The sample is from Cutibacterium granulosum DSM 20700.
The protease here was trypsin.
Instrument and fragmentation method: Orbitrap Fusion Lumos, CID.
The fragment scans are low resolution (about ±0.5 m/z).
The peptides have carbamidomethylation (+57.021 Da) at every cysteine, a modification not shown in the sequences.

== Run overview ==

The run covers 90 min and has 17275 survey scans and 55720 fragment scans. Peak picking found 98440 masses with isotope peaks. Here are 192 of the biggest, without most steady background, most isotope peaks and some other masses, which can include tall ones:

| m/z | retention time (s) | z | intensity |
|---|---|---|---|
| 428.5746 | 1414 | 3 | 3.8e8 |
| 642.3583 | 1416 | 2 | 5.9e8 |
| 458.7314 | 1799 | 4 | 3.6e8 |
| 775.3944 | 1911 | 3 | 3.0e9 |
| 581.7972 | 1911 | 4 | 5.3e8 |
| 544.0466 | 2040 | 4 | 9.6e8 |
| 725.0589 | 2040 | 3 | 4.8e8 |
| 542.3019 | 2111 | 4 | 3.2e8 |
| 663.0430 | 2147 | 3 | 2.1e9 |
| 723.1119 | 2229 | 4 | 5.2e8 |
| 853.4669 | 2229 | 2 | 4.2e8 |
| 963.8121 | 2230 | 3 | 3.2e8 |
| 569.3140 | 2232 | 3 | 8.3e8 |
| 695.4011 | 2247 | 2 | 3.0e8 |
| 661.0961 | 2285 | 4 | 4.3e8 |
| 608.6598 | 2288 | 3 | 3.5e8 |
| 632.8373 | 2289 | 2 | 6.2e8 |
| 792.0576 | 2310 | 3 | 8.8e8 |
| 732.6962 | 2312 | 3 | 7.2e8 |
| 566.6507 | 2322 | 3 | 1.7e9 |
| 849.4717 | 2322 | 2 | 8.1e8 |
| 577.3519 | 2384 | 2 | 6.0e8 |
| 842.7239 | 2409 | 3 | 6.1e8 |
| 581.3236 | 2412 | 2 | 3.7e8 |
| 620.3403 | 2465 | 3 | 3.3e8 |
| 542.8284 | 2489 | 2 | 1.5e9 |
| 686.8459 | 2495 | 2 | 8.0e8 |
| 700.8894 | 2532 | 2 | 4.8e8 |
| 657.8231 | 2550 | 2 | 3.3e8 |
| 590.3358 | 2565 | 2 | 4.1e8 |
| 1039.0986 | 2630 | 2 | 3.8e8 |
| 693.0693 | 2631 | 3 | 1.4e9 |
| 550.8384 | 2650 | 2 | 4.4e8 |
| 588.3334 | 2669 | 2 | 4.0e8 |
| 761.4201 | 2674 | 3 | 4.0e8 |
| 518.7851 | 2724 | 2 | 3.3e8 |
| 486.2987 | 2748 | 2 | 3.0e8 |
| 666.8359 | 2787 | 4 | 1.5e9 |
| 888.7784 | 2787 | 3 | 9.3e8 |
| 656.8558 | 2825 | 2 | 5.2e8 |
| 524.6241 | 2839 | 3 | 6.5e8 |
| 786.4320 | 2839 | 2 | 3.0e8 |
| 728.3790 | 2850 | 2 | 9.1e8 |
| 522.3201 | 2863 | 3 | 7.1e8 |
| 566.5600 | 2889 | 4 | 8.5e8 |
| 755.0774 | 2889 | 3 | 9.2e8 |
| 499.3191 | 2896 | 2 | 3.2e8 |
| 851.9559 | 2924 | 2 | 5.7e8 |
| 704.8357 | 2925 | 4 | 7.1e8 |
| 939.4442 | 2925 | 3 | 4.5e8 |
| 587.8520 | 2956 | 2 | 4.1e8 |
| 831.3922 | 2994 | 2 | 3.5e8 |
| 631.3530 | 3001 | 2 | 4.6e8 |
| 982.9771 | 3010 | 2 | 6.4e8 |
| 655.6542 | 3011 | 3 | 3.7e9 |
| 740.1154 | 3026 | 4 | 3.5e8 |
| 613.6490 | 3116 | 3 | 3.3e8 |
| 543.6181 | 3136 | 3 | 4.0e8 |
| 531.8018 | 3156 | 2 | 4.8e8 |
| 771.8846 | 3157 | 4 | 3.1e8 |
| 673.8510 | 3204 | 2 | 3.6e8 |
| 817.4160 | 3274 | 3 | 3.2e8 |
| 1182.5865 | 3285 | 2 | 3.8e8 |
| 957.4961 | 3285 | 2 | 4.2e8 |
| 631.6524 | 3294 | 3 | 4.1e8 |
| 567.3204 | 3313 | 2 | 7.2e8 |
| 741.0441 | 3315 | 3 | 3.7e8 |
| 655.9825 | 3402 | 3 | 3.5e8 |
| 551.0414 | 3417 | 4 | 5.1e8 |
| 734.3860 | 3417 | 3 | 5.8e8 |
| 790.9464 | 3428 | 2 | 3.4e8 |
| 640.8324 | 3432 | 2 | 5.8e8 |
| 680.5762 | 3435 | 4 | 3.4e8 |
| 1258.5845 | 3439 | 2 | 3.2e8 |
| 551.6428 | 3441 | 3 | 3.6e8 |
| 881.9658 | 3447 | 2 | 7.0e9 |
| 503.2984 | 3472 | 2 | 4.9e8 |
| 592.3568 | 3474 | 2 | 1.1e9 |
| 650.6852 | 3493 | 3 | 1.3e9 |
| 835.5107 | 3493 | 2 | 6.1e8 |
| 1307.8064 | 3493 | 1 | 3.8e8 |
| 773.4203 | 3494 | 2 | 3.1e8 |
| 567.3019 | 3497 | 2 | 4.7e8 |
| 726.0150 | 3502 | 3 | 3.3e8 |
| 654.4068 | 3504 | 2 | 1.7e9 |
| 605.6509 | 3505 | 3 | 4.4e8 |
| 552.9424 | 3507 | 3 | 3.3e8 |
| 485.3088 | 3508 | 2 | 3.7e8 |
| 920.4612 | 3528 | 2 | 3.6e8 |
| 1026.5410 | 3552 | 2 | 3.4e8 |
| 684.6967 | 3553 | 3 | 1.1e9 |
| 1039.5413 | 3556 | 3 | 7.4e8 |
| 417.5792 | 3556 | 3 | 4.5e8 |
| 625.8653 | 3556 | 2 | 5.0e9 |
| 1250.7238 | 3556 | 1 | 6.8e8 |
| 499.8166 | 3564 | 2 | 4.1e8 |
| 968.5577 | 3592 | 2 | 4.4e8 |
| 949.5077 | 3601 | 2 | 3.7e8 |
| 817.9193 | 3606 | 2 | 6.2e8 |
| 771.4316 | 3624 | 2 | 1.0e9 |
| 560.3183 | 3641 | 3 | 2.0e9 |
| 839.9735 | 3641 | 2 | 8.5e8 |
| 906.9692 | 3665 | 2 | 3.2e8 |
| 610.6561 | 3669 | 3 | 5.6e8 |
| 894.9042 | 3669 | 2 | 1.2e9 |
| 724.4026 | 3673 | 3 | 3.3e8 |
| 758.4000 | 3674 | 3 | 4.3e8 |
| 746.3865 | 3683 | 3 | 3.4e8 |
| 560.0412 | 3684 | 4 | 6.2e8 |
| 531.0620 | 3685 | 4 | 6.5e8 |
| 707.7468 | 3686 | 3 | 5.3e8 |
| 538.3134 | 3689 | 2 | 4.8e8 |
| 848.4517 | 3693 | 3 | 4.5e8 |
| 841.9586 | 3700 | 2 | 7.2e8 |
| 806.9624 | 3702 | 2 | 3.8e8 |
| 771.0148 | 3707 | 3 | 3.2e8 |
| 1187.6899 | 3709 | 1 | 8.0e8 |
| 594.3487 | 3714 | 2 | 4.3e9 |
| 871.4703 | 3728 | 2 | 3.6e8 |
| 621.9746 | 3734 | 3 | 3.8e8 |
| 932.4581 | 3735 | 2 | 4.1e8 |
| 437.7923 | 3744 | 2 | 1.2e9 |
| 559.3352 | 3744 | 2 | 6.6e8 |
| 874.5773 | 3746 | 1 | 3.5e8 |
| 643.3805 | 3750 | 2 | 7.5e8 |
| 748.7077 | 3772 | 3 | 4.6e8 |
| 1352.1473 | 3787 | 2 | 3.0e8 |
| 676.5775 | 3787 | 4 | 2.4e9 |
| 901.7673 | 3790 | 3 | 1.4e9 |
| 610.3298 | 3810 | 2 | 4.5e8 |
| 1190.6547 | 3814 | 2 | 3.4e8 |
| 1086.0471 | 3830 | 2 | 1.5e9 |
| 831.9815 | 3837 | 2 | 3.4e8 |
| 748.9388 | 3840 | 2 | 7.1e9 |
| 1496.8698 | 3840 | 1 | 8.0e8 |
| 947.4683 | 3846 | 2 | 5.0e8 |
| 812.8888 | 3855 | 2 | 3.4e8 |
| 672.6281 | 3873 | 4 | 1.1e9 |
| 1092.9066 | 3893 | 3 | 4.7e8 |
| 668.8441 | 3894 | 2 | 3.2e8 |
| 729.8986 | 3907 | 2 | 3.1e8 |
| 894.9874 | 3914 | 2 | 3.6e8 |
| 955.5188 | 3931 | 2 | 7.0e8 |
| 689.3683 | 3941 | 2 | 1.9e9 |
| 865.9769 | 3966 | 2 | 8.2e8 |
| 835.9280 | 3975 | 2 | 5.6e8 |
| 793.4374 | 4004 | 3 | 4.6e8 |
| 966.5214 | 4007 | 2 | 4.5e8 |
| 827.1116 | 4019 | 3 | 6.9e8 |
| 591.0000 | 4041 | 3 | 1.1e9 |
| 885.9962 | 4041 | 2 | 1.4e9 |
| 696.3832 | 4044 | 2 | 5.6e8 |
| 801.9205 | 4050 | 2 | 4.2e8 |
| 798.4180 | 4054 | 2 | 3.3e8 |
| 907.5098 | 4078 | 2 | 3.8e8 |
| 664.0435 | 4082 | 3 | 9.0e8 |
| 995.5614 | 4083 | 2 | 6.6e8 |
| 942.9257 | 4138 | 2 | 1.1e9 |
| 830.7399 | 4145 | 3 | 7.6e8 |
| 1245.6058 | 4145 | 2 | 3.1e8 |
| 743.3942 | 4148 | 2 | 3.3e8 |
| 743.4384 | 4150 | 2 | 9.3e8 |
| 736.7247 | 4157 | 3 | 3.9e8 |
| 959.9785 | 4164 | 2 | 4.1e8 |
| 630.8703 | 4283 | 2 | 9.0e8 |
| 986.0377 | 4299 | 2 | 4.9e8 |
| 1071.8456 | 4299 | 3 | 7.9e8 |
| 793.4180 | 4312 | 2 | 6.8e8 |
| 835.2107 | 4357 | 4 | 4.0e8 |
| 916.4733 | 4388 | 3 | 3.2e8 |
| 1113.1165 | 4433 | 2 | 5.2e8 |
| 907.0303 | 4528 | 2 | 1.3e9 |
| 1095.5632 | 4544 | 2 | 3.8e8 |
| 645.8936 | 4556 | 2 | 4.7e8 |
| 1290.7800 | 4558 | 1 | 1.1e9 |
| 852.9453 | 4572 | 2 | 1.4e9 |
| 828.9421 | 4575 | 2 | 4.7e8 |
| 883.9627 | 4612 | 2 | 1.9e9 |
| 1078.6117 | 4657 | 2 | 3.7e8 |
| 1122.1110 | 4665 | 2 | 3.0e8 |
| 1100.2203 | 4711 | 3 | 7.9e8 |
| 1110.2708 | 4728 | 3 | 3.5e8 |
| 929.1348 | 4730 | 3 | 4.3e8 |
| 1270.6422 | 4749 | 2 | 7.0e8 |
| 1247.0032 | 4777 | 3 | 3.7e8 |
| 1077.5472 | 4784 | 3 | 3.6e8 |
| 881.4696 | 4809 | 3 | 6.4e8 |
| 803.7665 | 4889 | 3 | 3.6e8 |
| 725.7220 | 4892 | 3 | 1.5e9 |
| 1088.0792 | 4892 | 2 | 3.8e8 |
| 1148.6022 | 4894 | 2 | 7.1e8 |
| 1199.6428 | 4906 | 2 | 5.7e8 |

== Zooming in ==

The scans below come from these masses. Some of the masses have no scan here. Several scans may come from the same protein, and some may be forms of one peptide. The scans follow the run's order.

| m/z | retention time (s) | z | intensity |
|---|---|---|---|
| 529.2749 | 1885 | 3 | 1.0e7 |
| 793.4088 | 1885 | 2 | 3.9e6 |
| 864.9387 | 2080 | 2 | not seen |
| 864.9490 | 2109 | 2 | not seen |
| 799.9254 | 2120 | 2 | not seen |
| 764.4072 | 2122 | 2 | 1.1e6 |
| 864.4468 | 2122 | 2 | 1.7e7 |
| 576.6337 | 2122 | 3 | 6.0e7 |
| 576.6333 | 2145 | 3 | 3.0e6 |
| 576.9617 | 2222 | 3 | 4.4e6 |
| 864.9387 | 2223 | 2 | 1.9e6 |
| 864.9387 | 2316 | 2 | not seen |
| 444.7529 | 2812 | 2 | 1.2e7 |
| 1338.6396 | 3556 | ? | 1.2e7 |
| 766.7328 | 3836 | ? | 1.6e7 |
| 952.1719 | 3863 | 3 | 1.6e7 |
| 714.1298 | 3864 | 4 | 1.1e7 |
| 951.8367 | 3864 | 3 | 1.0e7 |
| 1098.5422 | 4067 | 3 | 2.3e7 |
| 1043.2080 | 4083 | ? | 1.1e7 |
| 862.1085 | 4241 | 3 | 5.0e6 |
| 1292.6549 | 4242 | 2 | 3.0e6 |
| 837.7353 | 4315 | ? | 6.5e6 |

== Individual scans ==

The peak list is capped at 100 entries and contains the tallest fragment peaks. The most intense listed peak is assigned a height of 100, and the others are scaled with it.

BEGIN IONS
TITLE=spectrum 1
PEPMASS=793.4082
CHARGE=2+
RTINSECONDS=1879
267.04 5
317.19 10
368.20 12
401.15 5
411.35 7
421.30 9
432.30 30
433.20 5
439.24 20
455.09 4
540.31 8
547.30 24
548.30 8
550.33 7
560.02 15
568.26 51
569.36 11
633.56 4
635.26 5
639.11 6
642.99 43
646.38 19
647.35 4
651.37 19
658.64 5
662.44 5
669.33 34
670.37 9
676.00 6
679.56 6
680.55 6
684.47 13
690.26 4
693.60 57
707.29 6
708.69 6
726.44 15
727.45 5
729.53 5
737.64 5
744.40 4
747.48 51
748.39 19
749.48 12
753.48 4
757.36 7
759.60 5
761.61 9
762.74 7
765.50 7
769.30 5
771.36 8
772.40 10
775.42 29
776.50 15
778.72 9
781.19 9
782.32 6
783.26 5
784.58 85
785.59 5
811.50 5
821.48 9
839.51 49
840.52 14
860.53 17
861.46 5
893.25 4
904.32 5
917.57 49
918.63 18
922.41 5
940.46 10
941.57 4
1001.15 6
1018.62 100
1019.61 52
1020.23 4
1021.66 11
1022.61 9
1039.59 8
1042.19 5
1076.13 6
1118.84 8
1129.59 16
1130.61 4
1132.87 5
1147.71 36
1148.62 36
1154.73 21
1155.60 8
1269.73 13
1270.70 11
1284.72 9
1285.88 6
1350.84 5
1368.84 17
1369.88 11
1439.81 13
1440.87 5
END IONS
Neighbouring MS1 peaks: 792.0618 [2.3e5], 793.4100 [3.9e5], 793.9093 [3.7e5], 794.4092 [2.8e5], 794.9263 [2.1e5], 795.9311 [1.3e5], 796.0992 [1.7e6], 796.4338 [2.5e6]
Best match: SLTHETGITVDDVAK
Confidence: 99%
Also possible: -
From: Glycine dehydrogenase (decarboxylating) (gcvP, A0A9X5LVM4)
Peak assignments: 317.19 y3; 411.35 a4; 421.30 b4-H2O; 432.30 y4; 433.20 y4 iso1; 439.24 b4; 540.31 a5; 547.30 y5; 548.30 y5 iso1; 550.33 b5-H2O; 568.26 b5; 569.36 b5 iso1; 642.99 y12++; 646.38 y6; 647.35 y6 iso1; 651.37 b6-H2O; 669.33 b6; 670.37 b6 iso1; 693.60 y13++; 726.44 b7; 727.45 b7 iso1; 729.53 y7-H2O; 747.48 y7; 748.39 y7 iso1; 784.58 p-H2O++; 811.50 a8; 821.48 b8-H2O; 839.51 b8; 840.52 b8 iso1; 860.53 y8; 861.46 y8 iso1; 917.57 y9; 918.63 y9 iso1; 940.46 b9; 941.57 b9 iso1; 1018.62 y10; 1019.61 y10 iso1; 1021.66 b10-H2O; 1039.59 b10; 1147.71 y11; 1154.73 b11; 1155.60 b11 iso1; 1269.73 b12; 1270.70 b12 iso1; 1284.72 y12; 1285.88 y12 iso1; 1350.84 b13-H2O; 1439.81 b14; 1440.87 b14 iso1

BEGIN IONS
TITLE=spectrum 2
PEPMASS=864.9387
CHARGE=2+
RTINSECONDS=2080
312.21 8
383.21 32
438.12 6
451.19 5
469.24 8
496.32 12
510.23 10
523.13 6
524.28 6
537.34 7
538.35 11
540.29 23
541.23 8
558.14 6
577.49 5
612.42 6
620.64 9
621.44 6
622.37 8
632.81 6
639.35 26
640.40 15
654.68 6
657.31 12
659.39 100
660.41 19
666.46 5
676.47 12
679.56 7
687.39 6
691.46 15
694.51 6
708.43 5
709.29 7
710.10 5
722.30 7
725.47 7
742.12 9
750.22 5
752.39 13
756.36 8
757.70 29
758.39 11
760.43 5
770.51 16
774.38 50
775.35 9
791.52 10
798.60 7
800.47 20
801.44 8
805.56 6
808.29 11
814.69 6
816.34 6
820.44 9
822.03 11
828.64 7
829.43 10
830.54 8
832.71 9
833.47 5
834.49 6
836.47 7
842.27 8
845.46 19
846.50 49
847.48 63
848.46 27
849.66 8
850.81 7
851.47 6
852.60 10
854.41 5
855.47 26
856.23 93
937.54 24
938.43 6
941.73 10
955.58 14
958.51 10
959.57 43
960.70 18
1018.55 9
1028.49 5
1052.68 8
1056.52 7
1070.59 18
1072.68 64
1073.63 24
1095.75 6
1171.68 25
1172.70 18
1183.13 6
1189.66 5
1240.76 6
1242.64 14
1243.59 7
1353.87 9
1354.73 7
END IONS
Best match: EATGQAVLNAN(+0.98)YIAHR
Confidence: 99%
Also possible: -
From: Glycine dehydrogenase (decarboxylating) (gcvP, A0A9X5LVM4)
Peak assignments: 312.21 y2; 383.21 y3; 469.24 b5-H2O; 496.32 y4; 540.29 b6-H2O; 639.35 b7-H2O; 657.31 b7; 659.39 y5; 660.41 y5 iso1; 752.39 b8-H2O; 770.51 b8; 774.38 y6; 775.35 y6 iso1; 800.47 y15++; 845.46 y7; 856.23 p-H2O++; 937.54 b10-H2O; 955.58 b10; 959.57 y8; 960.70 y8 iso1; 1052.68 b11-H2O; 1070.59 b11; 1072.68 y9; 1073.63 y9 iso1; 1171.68 y10; 1172.70 y10 iso1; 1242.64 y11; 1243.59 y11 iso1

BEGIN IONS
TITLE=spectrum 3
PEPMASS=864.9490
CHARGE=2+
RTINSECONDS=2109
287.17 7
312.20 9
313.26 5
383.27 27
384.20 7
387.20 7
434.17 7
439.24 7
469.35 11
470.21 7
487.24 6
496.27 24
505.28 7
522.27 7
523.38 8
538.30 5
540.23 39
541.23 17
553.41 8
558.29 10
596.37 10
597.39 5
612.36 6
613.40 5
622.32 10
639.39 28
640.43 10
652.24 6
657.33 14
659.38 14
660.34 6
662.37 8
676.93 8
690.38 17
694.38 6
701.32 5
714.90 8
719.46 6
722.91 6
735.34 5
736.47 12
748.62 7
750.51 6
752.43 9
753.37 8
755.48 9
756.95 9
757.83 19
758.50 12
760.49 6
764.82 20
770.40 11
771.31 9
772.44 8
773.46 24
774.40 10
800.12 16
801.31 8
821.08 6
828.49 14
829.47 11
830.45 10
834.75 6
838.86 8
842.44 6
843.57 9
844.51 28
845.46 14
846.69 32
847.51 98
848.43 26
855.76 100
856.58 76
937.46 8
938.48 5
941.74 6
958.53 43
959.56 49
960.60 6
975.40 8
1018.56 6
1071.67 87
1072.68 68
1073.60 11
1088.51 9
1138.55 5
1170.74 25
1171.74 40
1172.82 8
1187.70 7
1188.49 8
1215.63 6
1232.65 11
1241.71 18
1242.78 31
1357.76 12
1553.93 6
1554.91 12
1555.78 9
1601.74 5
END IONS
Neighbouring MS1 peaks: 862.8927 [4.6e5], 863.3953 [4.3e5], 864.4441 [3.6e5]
Best match: EATGQAVLNANYIAHR picked at isotope +1
Confidence: 99%
Also possible: -
From: Glycine dehydrogenase (decarboxylating) (gcvP, A0A9X5LVM4)
Peak assignments: 312.20 y2; 383.27 y3; 384.20 y3 iso1; 469.35 b5-H2O; 487.24 b5; 496.27 y4; 540.23 b6-H2O; 558.29 b6; 639.39 b7-H2O; 657.33 b7; 659.38 y5; 660.34 y5 iso1; 752.43 b8-H2O; 755.48 y6-H2O; 770.40 b8; 773.46 y6; 774.40 y6 iso1; 800.12 y15++; 844.51 y7; 845.46 y7 iso1; 855.76 p-H2O++; 937.46 b10-H2O; 958.53 y8; 1071.67 y9; 1072.68 y9 iso1; 1170.74 y10; 1215.63 b12-NH3; 1232.65 b12; 1241.71 y11; 1553.93 b15

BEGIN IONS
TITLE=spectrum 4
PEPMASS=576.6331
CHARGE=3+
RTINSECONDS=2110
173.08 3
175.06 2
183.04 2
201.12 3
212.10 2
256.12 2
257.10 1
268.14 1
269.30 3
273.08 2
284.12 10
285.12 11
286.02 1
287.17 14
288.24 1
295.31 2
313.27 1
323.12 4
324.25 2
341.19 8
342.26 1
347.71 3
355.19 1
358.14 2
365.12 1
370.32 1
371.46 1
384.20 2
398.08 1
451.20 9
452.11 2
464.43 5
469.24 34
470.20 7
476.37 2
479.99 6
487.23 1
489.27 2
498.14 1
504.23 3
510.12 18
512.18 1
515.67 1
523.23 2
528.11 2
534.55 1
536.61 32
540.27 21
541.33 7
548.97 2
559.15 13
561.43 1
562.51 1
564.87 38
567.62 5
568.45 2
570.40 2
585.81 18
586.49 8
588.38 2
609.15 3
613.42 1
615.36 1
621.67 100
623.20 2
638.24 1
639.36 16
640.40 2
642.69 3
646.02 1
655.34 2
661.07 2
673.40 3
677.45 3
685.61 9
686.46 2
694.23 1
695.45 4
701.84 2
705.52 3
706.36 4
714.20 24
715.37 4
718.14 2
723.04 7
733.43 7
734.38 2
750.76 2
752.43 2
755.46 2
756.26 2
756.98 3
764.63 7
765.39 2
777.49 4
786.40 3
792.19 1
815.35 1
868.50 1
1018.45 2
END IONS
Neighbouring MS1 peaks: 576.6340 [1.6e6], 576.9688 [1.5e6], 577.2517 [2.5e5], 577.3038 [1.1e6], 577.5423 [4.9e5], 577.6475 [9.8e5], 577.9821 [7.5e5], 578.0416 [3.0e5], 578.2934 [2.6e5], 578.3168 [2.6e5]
Best match: EATGQAVLNANYIAHR
Confidence: 99%
Also possible: -
From: Glycine dehydrogenase (decarboxylating) (gcvP, A0A9X5LVM4)
Peak assignments: 173.08 a2; 175.06 y1; 201.12 b2; 284.12 b3-H2O; 285.12 b3-NH3; 341.19 b4-H2O; 469.24 b5-H2O or b10-H2O++; 479.99 y8++; 510.12 y14+++; 536.61 y9++; 540.27 b6-H2O; 585.81 y10++; 621.67 y11++; 639.36 b7-H2O; 640.40 b7-H2O iso1; 673.40 b13++; 685.61 y12++; 714.20 y13++; 752.43 b8-H2O; 764.63 y14++; 777.49 b15++

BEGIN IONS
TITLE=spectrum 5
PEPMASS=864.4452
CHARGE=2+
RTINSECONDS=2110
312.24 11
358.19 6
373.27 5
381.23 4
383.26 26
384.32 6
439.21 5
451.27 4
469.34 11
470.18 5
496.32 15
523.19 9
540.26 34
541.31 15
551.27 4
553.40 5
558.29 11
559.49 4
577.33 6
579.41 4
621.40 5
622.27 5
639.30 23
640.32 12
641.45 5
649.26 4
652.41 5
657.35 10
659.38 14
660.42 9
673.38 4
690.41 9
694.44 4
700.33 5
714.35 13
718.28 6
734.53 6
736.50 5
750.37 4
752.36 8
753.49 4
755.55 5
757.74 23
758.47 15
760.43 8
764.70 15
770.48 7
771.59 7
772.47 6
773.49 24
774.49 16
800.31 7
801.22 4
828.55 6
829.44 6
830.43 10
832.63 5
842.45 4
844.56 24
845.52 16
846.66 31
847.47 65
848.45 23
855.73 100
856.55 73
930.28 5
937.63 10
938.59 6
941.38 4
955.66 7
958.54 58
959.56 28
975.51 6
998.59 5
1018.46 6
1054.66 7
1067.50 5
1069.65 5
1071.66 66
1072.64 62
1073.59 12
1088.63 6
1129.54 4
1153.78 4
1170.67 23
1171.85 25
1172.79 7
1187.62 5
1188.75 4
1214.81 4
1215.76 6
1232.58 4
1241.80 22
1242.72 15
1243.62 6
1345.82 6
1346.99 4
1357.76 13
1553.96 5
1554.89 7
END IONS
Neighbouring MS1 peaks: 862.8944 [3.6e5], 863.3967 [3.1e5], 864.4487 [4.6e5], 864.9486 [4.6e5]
Compared with scan 2, this peptide measures about 0.99 Da lighter. The peaks in common include scan 2's b7, b8, b10, y2, y3, y4 and y5.
Best match: EATGQAVLNANYIAHR
Confidence: 99%
Also possible: -
From: Glycine dehydrogenase (decarboxylating) (gcvP, A0A9X5LVM4)
Peak assignments: 312.24 y2; 383.26 y3; 384.32 y3 iso1; 469.34 b5-H2O; 496.32 y4; 540.26 b6-H2O; 558.29 b6; 621.40 y11++; 639.30 b7-H2O; 657.35 b7; 659.38 y5; 752.36 b8-H2O; 764.70 y14++; 770.48 b8; 773.49 y6; 844.56 y7; 845.52 y7 iso1; 855.73 p-H2O++; 937.63 b10-H2O; 955.66 b10; 958.54 y8; 959.56 y8 iso1; 1054.66 y9-NH3; 1069.65 b11; 1071.66 y9; 1170.67 y10; 1232.58 b12; 1241.80 y11; 1242.72 y11 iso1; 1345.82 b13; 1346.99 b13 iso1; 1553.96 b15; 1554.89 b15 iso1

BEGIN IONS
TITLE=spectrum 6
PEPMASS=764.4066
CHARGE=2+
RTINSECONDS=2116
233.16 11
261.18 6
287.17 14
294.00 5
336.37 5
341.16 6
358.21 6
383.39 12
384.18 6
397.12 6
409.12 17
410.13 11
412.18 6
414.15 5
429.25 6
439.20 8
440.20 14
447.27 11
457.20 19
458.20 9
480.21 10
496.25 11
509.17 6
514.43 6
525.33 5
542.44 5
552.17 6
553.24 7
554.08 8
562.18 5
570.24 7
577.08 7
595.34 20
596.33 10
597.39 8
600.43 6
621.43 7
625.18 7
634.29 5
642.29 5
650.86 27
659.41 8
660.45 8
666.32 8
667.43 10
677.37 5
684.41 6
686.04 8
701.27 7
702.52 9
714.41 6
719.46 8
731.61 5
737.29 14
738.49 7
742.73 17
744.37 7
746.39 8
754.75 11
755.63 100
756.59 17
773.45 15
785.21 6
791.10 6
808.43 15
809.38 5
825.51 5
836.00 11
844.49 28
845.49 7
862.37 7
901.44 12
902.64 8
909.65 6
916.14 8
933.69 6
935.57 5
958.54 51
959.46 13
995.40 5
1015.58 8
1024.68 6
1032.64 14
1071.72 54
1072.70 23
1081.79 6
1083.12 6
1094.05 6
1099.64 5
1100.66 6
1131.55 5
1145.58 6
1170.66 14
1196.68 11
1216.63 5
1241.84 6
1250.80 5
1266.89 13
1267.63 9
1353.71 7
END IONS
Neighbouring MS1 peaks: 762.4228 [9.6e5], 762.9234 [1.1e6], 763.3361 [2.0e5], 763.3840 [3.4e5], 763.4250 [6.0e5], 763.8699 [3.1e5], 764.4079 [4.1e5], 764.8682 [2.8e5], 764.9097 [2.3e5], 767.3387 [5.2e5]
Against scan 5, this peptide measures about 200.08 Da lighter. The two peak together, so the shorter may have broken off the longer in the ion source. Recurring here: that scan's y4, y5, y6, y7, y8, y9, y10 and y11. Moved by the same mass: that scan's b6 to 358.21 (b4 here), b7 to 457.20 (b5 here), b8 to 570.24 (b6 here), b12 to 1032.64 (b10 here), b13 to 1145.58 (b11 here).
Best match: TGQAVLNANYIAHR
Confidence: 99%
Also possible: -
From: Glycine dehydrogenase (decarboxylating) (gcvP, A0A9X5LVM4)
Peak assignments: 287.17 b3; 341.16 b4-NH3; 358.21 b4; 383.39 y3; 429.25 a5; 439.20 b5-H2O; 440.20 b5-NH3; 457.20 b5; 496.25 y4; 542.44 a6; 553.24 b6-NH3; 570.24 b6; 642.29 y5-NH3; 659.41 y5; 666.32 b7-H2O; 667.43 b7-NH3; 684.41 b7; 737.29 b8-H2O; 755.63 p-H2O++; 773.45 y6; 844.49 y7; 845.49 y7 iso1; 958.54 y8; 959.46 y8 iso1; 1015.58 b10-NH3; 1032.64 b10; 1071.72 y9; 1072.70 y9 iso1; 1145.58 b11; 1170.66 y10; 1216.63 b12; 1241.84 y11; 1353.71 b13

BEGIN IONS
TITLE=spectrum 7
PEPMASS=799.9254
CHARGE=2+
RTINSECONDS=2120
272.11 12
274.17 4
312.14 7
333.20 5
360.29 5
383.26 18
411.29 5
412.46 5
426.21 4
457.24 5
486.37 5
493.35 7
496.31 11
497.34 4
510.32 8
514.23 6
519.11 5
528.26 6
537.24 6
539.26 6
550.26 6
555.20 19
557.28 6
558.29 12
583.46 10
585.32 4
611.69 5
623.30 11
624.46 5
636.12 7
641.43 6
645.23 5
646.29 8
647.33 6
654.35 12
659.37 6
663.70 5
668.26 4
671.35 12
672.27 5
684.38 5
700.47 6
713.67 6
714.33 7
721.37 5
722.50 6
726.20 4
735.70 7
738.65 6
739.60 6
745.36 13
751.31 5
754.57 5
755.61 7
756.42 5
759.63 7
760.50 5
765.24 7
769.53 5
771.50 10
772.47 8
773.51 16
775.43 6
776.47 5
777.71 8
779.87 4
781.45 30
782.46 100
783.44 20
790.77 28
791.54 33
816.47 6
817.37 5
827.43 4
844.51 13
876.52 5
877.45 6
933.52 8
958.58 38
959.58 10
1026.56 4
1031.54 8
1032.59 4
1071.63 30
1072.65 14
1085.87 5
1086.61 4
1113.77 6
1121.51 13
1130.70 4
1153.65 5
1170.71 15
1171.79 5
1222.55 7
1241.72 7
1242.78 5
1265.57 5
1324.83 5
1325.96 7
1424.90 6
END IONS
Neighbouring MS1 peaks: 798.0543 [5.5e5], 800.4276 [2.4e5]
Compared with scan 6, this peptide measures about 71.04 Da heavier. Shared peaks include that scan's y4, y5, y6, y7, y8, y9, y10 and y11. Shifted by that mass: scan 6's b5 to 528.26 (b6 here), b13 to 1424.90 (b14 here).
Best match: ATGQAVLNANYIAHR
Confidence: 99%
Also possible: -
From: Glycine dehydrogenase (decarboxylating) (gcvP, A0A9X5LVM4)
Peak assignments: 312.14 y2; 383.26 y3; 411.29 b5-H2O; 496.31 y4; 497.34 y4 iso1; 510.32 b6-H2O; 528.26 b6; 659.37 y5; 773.51 y6; 790.77 p-H2O++; 827.43 y7-NH3; 844.51 y7; 958.58 y8; 959.58 y8 iso1; 1071.63 y9; 1072.65 y9 iso1; 1086.61 b11-NH3; 1153.65 y10-NH3; 1170.71 y10; 1171.79 y10 iso1; 1241.72 y11; 1242.78 y11 iso1; 1424.90 b14

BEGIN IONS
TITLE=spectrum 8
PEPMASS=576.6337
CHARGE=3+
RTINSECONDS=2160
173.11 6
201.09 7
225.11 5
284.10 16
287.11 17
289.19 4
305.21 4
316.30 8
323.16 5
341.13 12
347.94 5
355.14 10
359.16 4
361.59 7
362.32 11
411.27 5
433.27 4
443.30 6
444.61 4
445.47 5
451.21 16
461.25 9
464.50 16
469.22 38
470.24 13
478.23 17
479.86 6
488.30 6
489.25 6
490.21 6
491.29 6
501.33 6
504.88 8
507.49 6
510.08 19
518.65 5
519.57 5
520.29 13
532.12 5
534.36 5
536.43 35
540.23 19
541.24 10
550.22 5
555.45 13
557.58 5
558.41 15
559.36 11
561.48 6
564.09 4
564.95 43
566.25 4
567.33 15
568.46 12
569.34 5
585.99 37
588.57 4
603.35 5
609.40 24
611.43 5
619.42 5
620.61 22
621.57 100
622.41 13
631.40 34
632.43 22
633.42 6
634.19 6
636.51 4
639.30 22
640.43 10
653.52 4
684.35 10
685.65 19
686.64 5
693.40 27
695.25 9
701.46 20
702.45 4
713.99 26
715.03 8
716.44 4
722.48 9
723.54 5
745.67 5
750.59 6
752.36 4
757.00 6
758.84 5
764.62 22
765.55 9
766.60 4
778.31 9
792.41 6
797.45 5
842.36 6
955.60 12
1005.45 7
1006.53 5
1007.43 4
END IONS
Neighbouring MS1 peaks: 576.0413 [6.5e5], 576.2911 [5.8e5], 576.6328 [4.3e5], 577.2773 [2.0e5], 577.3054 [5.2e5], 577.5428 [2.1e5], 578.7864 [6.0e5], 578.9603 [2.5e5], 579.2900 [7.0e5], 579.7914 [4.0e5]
Same precursor as scan 4. The peaks in common include that scan's y8++, y9++, y10++, y11++, y12++, y13++, y14++ and y14+++.
Best match: EATGQAVLNANYIAHR
Confidence: 99%
Also possible: -
From: Glycine dehydrogenase (decarboxylating) (gcvP, A0A9X5LVM4)
Peak assignments: 173.11 a2; 201.09 b2; 284.10 b3-H2O; 341.13 b4-H2O; 359.16 b4; 469.22 b5-H2O or b10-H2O++; 478.23 b10++ or y4-H2O; 479.86 y8++; 510.08 y14+++; 536.43 y9++; 540.23 b6-H2O; 558.41 b6; 585.99 y10++; 621.57 y11++; 639.30 b7-H2O; 640.43 b7-H2O iso1; 685.65 y12++; 713.99 y13++; 764.62 y14++; 955.60 b10

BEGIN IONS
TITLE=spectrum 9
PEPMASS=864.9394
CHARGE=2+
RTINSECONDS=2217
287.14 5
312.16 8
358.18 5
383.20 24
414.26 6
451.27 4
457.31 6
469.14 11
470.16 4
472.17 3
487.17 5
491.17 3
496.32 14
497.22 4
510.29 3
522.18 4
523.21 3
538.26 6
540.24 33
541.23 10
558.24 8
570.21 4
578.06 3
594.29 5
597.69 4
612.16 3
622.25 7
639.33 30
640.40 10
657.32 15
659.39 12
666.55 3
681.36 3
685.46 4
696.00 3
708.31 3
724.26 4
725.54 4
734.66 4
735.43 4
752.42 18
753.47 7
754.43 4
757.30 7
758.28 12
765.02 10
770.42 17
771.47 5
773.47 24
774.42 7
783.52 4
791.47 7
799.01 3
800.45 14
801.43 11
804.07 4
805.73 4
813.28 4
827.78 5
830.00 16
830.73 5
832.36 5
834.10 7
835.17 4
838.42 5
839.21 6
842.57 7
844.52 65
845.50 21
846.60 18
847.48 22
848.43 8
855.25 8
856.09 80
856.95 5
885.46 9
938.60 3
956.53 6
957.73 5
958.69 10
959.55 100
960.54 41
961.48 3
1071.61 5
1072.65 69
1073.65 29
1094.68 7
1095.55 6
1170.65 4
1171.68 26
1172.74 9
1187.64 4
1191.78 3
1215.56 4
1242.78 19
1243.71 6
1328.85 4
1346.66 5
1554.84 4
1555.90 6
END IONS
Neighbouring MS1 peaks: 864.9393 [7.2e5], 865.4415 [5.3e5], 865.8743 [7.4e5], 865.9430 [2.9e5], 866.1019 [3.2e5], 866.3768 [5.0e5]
The same precursor as scan 2, but 2 min later. A modification may sit on another residue here, which would move the fragments between the two sites. Recurring here: that scan's y3, y4, y5, y8, y9, y10, y11 and y15++.
Best match: EATGQAVLN(+0.98)ANYIAHR
Confidence: 95%
Also possible: -
From: Glycine dehydrogenase (decarboxylating) (gcvP, A0A9X5LVM4)
Peak assignments: 312.16 y2; 383.20 y3; 469.14 b5-H2O; 496.32 y4; 497.22 y4 iso1; 540.24 b6-H2O; 558.24 b6; 639.33 b7-H2O; 657.32 b7; 659.39 y5; 752.42 b8-H2O; 765.02 y14++; 770.42 b8; 771.47 b8 iso1; 773.47 y6; 774.42 y6 iso1; 800.45 y15++; 844.52 y7; 845.50 y7 iso1; 856.09 p-H2O++; 885.46 b9; 938.60 b10-H2O; 956.53 b10; 959.55 y8; 960.54 y8 iso1; 1072.65 y9; 1073.65 y9 iso1; 1171.68 y10; 1172.74 y10 iso1; 1215.56 b12-H2O; 1242.78 y11; 1243.71 y11 iso1; 1346.66 b13; 1554.84 b15

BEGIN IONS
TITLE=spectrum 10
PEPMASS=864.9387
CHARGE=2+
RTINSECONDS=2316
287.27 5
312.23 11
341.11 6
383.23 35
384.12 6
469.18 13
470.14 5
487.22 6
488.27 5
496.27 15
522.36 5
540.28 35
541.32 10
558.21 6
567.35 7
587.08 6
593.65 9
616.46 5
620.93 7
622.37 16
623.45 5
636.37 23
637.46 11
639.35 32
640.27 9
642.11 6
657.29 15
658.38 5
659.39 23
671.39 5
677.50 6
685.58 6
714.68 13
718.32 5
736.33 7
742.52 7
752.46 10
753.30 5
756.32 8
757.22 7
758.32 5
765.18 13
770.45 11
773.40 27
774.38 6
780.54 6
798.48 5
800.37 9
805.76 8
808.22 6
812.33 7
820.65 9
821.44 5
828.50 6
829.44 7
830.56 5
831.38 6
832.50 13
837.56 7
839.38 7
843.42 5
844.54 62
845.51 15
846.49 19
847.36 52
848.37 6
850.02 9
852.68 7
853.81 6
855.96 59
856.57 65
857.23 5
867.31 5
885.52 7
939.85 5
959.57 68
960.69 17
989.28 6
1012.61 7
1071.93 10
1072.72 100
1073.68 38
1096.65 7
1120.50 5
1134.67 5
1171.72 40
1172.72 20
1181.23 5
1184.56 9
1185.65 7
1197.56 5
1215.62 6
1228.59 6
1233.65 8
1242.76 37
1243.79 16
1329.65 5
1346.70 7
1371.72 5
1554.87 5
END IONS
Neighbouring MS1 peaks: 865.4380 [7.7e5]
Same precursor as scan 2, but 4 min later. A modification may sit on another residue here, which would move the fragments between the two sites. Recurring here: that scan's y3, y4, y5, y8, y9, y10, y11 and y15++.
Best match: EATGQAVLN(+0.98)ANYIAHR
Confidence: 90%
Also possible: EATGQAVLNAN(+0.98)YIAHR (5%)
The doubt is over which residue is modified.
From: Glycine dehydrogenase (decarboxylating) (gcvP, A0A9X5LVM4)
Peak assignments, assuming the first: 312.23 y2; 341.11 b4-H2O; 383.23 y3; 384.12 y3 iso1; 469.18 b5-H2O; 470.14 b5-H2O iso1; 487.22 b5; 496.27 y4; 540.28 b6-H2O; 558.21 b6; 639.35 b7-H2O; 657.29 b7; 658.38 b7 iso1; 659.39 y5; 714.68 y13++; 752.46 b8-H2O; 753.30 b8-H2O iso1; 765.18 y14++; 770.45 b8; 773.40 y6; 774.38 y6 iso1; 800.37 y15++; 844.54 y7; 845.51 y7 iso1; 855.96 p-H2O++; 885.52 b9; 959.57 y8; 960.69 y8 iso1; 1072.72 y9; 1073.68 y9 iso1; 1171.72 y10; 1172.72 y10 iso1; 1215.62 b12-H2O; 1233.65 b12; 1242.76 y11; 1243.79 y11 iso1; 1329.65 b13-NH3; 1346.70 b13; 1554.87 b15

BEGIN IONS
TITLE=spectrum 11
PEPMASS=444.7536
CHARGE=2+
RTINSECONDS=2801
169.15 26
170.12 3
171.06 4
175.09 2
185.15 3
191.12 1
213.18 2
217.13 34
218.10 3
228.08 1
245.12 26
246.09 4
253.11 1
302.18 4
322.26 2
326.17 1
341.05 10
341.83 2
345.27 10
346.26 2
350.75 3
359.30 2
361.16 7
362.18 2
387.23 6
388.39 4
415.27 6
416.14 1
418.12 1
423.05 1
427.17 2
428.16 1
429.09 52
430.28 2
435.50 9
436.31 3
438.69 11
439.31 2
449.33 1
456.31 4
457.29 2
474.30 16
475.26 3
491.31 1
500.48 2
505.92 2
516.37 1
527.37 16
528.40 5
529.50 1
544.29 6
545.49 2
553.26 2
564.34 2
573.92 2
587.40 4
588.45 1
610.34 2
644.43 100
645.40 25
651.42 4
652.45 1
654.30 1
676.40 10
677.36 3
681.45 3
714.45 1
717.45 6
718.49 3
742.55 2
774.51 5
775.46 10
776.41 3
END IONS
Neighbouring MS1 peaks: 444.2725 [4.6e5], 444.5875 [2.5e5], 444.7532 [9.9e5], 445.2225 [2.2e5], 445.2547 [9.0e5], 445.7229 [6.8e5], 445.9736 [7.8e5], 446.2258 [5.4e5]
Best match: LMGLEGLR
Confidence: 99%
Also possible: -
From: Glycine dehydrogenase (decarboxylating) (gcvP, A0A9X5LVM4)
Peak assignments: 175.09 y1; 217.13 a2; 245.12 b2; 302.18 b3; 345.27 y3; 387.23 a4; 415.27 b4; 416.14 b4 iso1; 456.31 y4-H2O; 474.30 y4; 475.26 y4 iso1; 544.29 b5; 545.49 b5 iso1; 587.40 y5; 588.45 y5 iso1; 644.43 y6; 645.40 y6 iso1; 775.46 y7; 776.41 y7 iso1

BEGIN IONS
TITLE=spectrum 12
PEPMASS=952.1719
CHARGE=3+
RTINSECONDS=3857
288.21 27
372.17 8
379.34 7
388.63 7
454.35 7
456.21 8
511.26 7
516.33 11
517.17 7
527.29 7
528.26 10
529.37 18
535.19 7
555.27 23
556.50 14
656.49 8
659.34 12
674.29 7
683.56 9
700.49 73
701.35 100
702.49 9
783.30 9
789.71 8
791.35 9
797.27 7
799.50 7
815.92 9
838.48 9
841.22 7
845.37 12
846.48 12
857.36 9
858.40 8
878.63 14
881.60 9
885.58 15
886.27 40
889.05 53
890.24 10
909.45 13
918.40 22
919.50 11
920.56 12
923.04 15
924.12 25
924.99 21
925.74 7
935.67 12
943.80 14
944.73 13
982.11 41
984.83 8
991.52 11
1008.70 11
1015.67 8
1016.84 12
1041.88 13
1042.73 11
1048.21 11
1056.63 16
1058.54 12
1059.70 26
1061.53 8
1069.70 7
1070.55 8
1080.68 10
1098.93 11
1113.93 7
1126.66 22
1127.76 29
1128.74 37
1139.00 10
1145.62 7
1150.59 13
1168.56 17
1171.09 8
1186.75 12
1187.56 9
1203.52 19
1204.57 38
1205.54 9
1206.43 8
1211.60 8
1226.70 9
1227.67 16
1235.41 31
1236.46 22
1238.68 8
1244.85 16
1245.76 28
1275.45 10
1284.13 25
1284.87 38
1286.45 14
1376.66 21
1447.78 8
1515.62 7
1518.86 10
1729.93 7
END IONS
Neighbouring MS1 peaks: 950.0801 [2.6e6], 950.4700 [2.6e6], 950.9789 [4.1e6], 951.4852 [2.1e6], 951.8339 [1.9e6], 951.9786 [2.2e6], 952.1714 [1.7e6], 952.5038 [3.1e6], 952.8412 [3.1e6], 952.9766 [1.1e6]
Best match: LRDAVPILYTGSN(+0.98)DLVAHECILDLR
Confidence: 80%
Also possible: LRDAVPILYTGSNDLVAHECILDLR picked at isotope +1 (10%)
Either deamidation, or the instrument picked a heavier isotope.
From: Glycine dehydrogenase (decarboxylating) (gcvP, A0A9X5LVM4)
Peak assignments, assuming the first: 288.21 y2; 456.21 b4; 516.33 y4; 527.29 a5; 528.26 y8++; 555.27 b5; 701.35 b13++; 815.92 b15++; 857.36 y15++; 878.63 b8; 918.40 y7; 919.50 y7 iso1; 1113.93 b20++; 1126.66 y9; 1150.59 y20++; 1226.70 b22++ or y22-H2O++; 1235.41 y22++; 1284.13 b23++ or y23-H2O++

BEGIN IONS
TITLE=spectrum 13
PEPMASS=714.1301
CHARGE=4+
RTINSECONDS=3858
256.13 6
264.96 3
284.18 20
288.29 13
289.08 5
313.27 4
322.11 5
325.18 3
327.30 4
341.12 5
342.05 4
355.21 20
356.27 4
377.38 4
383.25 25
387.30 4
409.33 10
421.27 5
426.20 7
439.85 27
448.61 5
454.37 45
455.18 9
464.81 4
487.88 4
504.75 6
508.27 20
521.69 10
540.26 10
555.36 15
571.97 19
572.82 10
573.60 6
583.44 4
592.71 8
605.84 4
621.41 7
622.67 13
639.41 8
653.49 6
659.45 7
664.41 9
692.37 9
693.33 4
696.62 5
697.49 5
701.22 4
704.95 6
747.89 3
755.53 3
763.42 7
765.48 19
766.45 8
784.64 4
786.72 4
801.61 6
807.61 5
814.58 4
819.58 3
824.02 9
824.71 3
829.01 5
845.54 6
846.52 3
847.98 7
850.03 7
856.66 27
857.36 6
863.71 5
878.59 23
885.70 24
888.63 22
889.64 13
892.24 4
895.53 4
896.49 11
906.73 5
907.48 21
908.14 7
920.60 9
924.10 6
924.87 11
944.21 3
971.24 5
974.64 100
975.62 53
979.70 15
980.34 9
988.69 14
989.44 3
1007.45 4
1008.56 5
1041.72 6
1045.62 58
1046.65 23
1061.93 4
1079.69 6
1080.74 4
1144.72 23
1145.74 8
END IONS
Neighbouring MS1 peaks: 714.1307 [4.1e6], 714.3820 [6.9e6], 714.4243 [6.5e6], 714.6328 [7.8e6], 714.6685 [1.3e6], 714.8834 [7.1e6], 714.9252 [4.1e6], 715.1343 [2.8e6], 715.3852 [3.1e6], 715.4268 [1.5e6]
Best match: LRDAVPILYTGSNDLVAHECILDLR
Confidence: 90%
Also possible: -
From: Glycine dehydrogenase (decarboxylating) (gcvP, A0A9X5LVM4)
Peak assignments: 288.29 y2; 383.25 b7++; 439.85 b8++; 521.69 b9++; 555.36 b5; 571.97 b10++; 765.48 b7; 766.45 b7 iso1; 824.02 y22+++; 856.66 y15++; 878.59 b8; 979.70 y17-H2O++; 988.69 y17++; 1041.72 b9

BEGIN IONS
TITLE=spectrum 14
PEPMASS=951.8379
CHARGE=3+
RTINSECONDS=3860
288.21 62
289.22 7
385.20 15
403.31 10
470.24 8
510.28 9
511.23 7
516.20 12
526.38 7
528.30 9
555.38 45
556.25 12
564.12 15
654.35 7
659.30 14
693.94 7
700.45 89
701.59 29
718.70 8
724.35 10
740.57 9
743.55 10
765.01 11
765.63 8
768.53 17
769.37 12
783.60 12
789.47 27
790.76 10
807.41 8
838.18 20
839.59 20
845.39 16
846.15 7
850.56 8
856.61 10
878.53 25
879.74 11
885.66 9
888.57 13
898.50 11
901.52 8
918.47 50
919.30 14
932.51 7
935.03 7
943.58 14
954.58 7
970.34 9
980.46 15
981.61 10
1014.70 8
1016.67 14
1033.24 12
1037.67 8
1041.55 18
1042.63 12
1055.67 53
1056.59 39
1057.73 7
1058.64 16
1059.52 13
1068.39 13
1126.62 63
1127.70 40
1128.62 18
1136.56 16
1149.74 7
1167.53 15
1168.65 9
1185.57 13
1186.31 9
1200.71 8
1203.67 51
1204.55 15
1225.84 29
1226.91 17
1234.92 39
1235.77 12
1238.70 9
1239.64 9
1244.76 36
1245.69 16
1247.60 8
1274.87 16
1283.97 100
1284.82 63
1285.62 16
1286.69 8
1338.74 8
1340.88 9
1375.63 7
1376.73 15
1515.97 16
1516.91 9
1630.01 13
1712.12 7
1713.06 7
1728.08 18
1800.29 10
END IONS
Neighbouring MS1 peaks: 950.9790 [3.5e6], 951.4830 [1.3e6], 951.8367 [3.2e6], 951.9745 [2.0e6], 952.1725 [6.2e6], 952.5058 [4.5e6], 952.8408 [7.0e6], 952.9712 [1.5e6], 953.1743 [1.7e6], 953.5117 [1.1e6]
Same neutral mass as scan 13, in a different charge state and at about the same time. Recurring here: scan 13's b5, b7, b8, b9, y2 and y15++.
Best match: LRDAVPILYTGSNDLVAHECILDLR
Confidence: 99%
Also possible: -
From: Glycine dehydrogenase (decarboxylating) (gcvP, A0A9X5LVM4)
Peak assignments: 288.21 y2; 385.20 b3; 403.31 y3; 528.30 y8++; 555.38 b5; 556.25 b5 iso1; 564.12 y9++; 765.63 b7; 789.47 y6; 850.56 a8; 856.61 y15++; 878.53 b8; 901.52 y7-NH3; 918.47 y7; 919.30 y7 iso1; 1033.24 b19++; 1037.67 y8-H2O; 1041.55 b9; 1042.63 b9 iso1; 1055.67 y8; 1056.59 y8 iso1; 1126.62 y9; 1127.70 y9 iso1; 1234.92 y22++; 1274.87 b23-H2O++; 1283.97 b23++; 1338.74 y11; 1728.08 b16

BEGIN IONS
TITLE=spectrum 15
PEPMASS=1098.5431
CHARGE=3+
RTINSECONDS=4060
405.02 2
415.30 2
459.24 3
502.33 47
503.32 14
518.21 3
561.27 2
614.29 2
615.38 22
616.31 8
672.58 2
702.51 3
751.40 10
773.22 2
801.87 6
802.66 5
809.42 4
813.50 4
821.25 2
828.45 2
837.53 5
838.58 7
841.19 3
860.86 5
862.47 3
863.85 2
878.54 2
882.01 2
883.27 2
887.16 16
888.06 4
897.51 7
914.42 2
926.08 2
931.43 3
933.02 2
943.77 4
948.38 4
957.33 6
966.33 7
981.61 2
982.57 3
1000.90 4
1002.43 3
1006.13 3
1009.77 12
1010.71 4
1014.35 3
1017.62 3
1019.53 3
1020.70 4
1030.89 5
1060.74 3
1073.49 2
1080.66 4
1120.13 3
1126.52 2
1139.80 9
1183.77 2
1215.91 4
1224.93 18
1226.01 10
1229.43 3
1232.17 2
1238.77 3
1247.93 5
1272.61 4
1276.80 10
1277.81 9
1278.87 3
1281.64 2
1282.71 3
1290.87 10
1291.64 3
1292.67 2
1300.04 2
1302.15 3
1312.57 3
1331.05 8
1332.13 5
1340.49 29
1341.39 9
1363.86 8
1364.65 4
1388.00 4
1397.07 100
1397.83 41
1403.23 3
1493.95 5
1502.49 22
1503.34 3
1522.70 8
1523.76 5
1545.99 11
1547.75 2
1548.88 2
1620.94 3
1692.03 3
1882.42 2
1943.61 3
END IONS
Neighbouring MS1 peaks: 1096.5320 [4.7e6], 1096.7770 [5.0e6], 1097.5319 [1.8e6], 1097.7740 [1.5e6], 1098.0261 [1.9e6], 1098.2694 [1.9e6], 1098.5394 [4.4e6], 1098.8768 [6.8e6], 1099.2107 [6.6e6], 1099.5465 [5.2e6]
Best match: TQHPTADGGTITHDGLAVSASPYGSASVLPISW
Confidence: 90%
Also possible: -
From: Glycine dehydrogenase (decarboxylating) (gcvP, A0A9X5LVM4)
Peak assignments: 502.33 y4; 503.32 y4 iso1; 615.38 y5; 616.31 y5 iso1; 751.40 b7; 887.16 b18++; 1009.77 b21++; 1139.80 b23++; 1276.80 y12; 1277.81 y12 iso1; 1290.87 b27++; 1340.49 b28++; 1363.86 y13; 1397.07 b29++; 1620.94 y16; 1692.03 y17

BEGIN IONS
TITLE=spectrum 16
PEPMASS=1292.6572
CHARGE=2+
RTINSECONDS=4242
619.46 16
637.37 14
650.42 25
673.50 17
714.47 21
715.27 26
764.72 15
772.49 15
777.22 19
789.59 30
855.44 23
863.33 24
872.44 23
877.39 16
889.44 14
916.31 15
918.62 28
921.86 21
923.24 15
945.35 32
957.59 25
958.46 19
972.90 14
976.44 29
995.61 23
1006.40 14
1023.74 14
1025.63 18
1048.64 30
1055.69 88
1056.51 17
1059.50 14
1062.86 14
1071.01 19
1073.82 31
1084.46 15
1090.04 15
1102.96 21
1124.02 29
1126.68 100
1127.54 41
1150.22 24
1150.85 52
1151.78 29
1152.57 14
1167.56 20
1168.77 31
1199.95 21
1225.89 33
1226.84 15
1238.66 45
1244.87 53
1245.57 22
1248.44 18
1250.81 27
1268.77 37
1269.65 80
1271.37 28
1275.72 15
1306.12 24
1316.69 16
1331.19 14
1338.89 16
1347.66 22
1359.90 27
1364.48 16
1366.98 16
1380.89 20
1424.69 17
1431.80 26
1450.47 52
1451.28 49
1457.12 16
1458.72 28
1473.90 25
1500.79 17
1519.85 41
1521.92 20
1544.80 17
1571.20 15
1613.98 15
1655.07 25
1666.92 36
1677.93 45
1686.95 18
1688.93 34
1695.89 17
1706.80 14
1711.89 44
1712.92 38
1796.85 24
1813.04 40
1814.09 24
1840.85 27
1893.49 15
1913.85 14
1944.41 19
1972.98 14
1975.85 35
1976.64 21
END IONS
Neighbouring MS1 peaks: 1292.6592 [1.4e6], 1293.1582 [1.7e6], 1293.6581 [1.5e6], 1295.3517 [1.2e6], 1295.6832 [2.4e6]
Against scan 14, this peptide measures about 269.19 Da lighter. Shared peaks include scan 14's y6, y7, y8, y9 and y11. Moved by the same mass: that scan's b9 to 772.49 (b7 here).
Best match: DAVPILYTGSNDLVAHECILDLR
Confidence: 99%
Also possible: -
From: Glycine dehydrogenase (decarboxylating) (gcvP, A0A9X5LVM4)
Peak assignments: 772.49 b7; 789.59 y6; 918.62 y7; 1055.69 y8; 1056.51 y8 iso1; 1126.68 y9; 1127.54 y9 iso1; 1150.22 y20++; 1199.95 y21++; 1225.89 y10; 1226.84 y10 iso1; 1338.89 y11; 1359.90 b13; 1655.07 y14; 1666.92 b16; 1711.89 y15; 1712.92 y15 iso1; 1813.04 y16; 1814.09 y16 iso1

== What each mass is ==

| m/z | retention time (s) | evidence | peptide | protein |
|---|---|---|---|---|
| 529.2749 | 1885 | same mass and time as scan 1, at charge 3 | SLTHETGITVDDVAK | gcvP |
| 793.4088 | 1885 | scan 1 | SLTHETGITVDDVAK | gcvP |
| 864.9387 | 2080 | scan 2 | EATGQAVLNAN(+0.98)YIAHR | gcvP |
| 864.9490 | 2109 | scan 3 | EATGQAVLNANYIAHR picked at isotope +1 | gcvP |
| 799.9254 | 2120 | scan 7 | ATGQAVLNANYIAHR | gcvP |
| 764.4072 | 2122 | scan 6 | TGQAVLNANYIAHR | gcvP |
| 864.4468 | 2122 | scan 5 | EATGQAVLNANYIAHR | gcvP |
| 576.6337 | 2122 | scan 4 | EATGQAVLNANYIAHR | gcvP |
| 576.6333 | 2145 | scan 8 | EATGQAVLNANYIAHR | gcvP |
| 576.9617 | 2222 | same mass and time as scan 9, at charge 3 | EATGQAVLN(+0.98)ANYIAHR | gcvP |
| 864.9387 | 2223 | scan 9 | EATGQAVLN(+0.98)ANYIAHR | gcvP |
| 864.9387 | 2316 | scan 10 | EATGQAVLN(+0.98)ANYIAHR (site uncertain) | gcvP |
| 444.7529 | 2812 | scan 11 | LMGLEGLR | gcvP |
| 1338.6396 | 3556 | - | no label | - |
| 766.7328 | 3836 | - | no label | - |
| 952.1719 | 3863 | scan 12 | LRDAVPILYTGSN(+0.98)DLVAHECILDLR (uncertain) | gcvP |
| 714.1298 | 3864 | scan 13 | LRDAVPILYTGSNDLVAHECILDLR | gcvP |
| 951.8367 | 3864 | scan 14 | LRDAVPILYTGSNDLVAHECILDLR | gcvP |
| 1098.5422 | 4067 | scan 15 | TQHPTADGGTITHDGLAVSASPYGSASVLPISW | gcvP |
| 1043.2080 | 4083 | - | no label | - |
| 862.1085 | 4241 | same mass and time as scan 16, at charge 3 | DAVPILYTGSNDLVAHECILDLR | gcvP |
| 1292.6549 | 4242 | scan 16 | DAVPILYTGSNDLVAHECILDLR | gcvP |
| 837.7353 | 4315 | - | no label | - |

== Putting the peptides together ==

- Scans 1, 2, 3, 4, 5, 6, 7, 8, 9, 10, 11, 12, 13, 14, 15 and 16: 8 peptides of Glycine dehydrogenase (decarboxylating) (gcvP, A0A9X5LVM4). These scans cover residues 756-788 and 793-856 of its 1002 residues.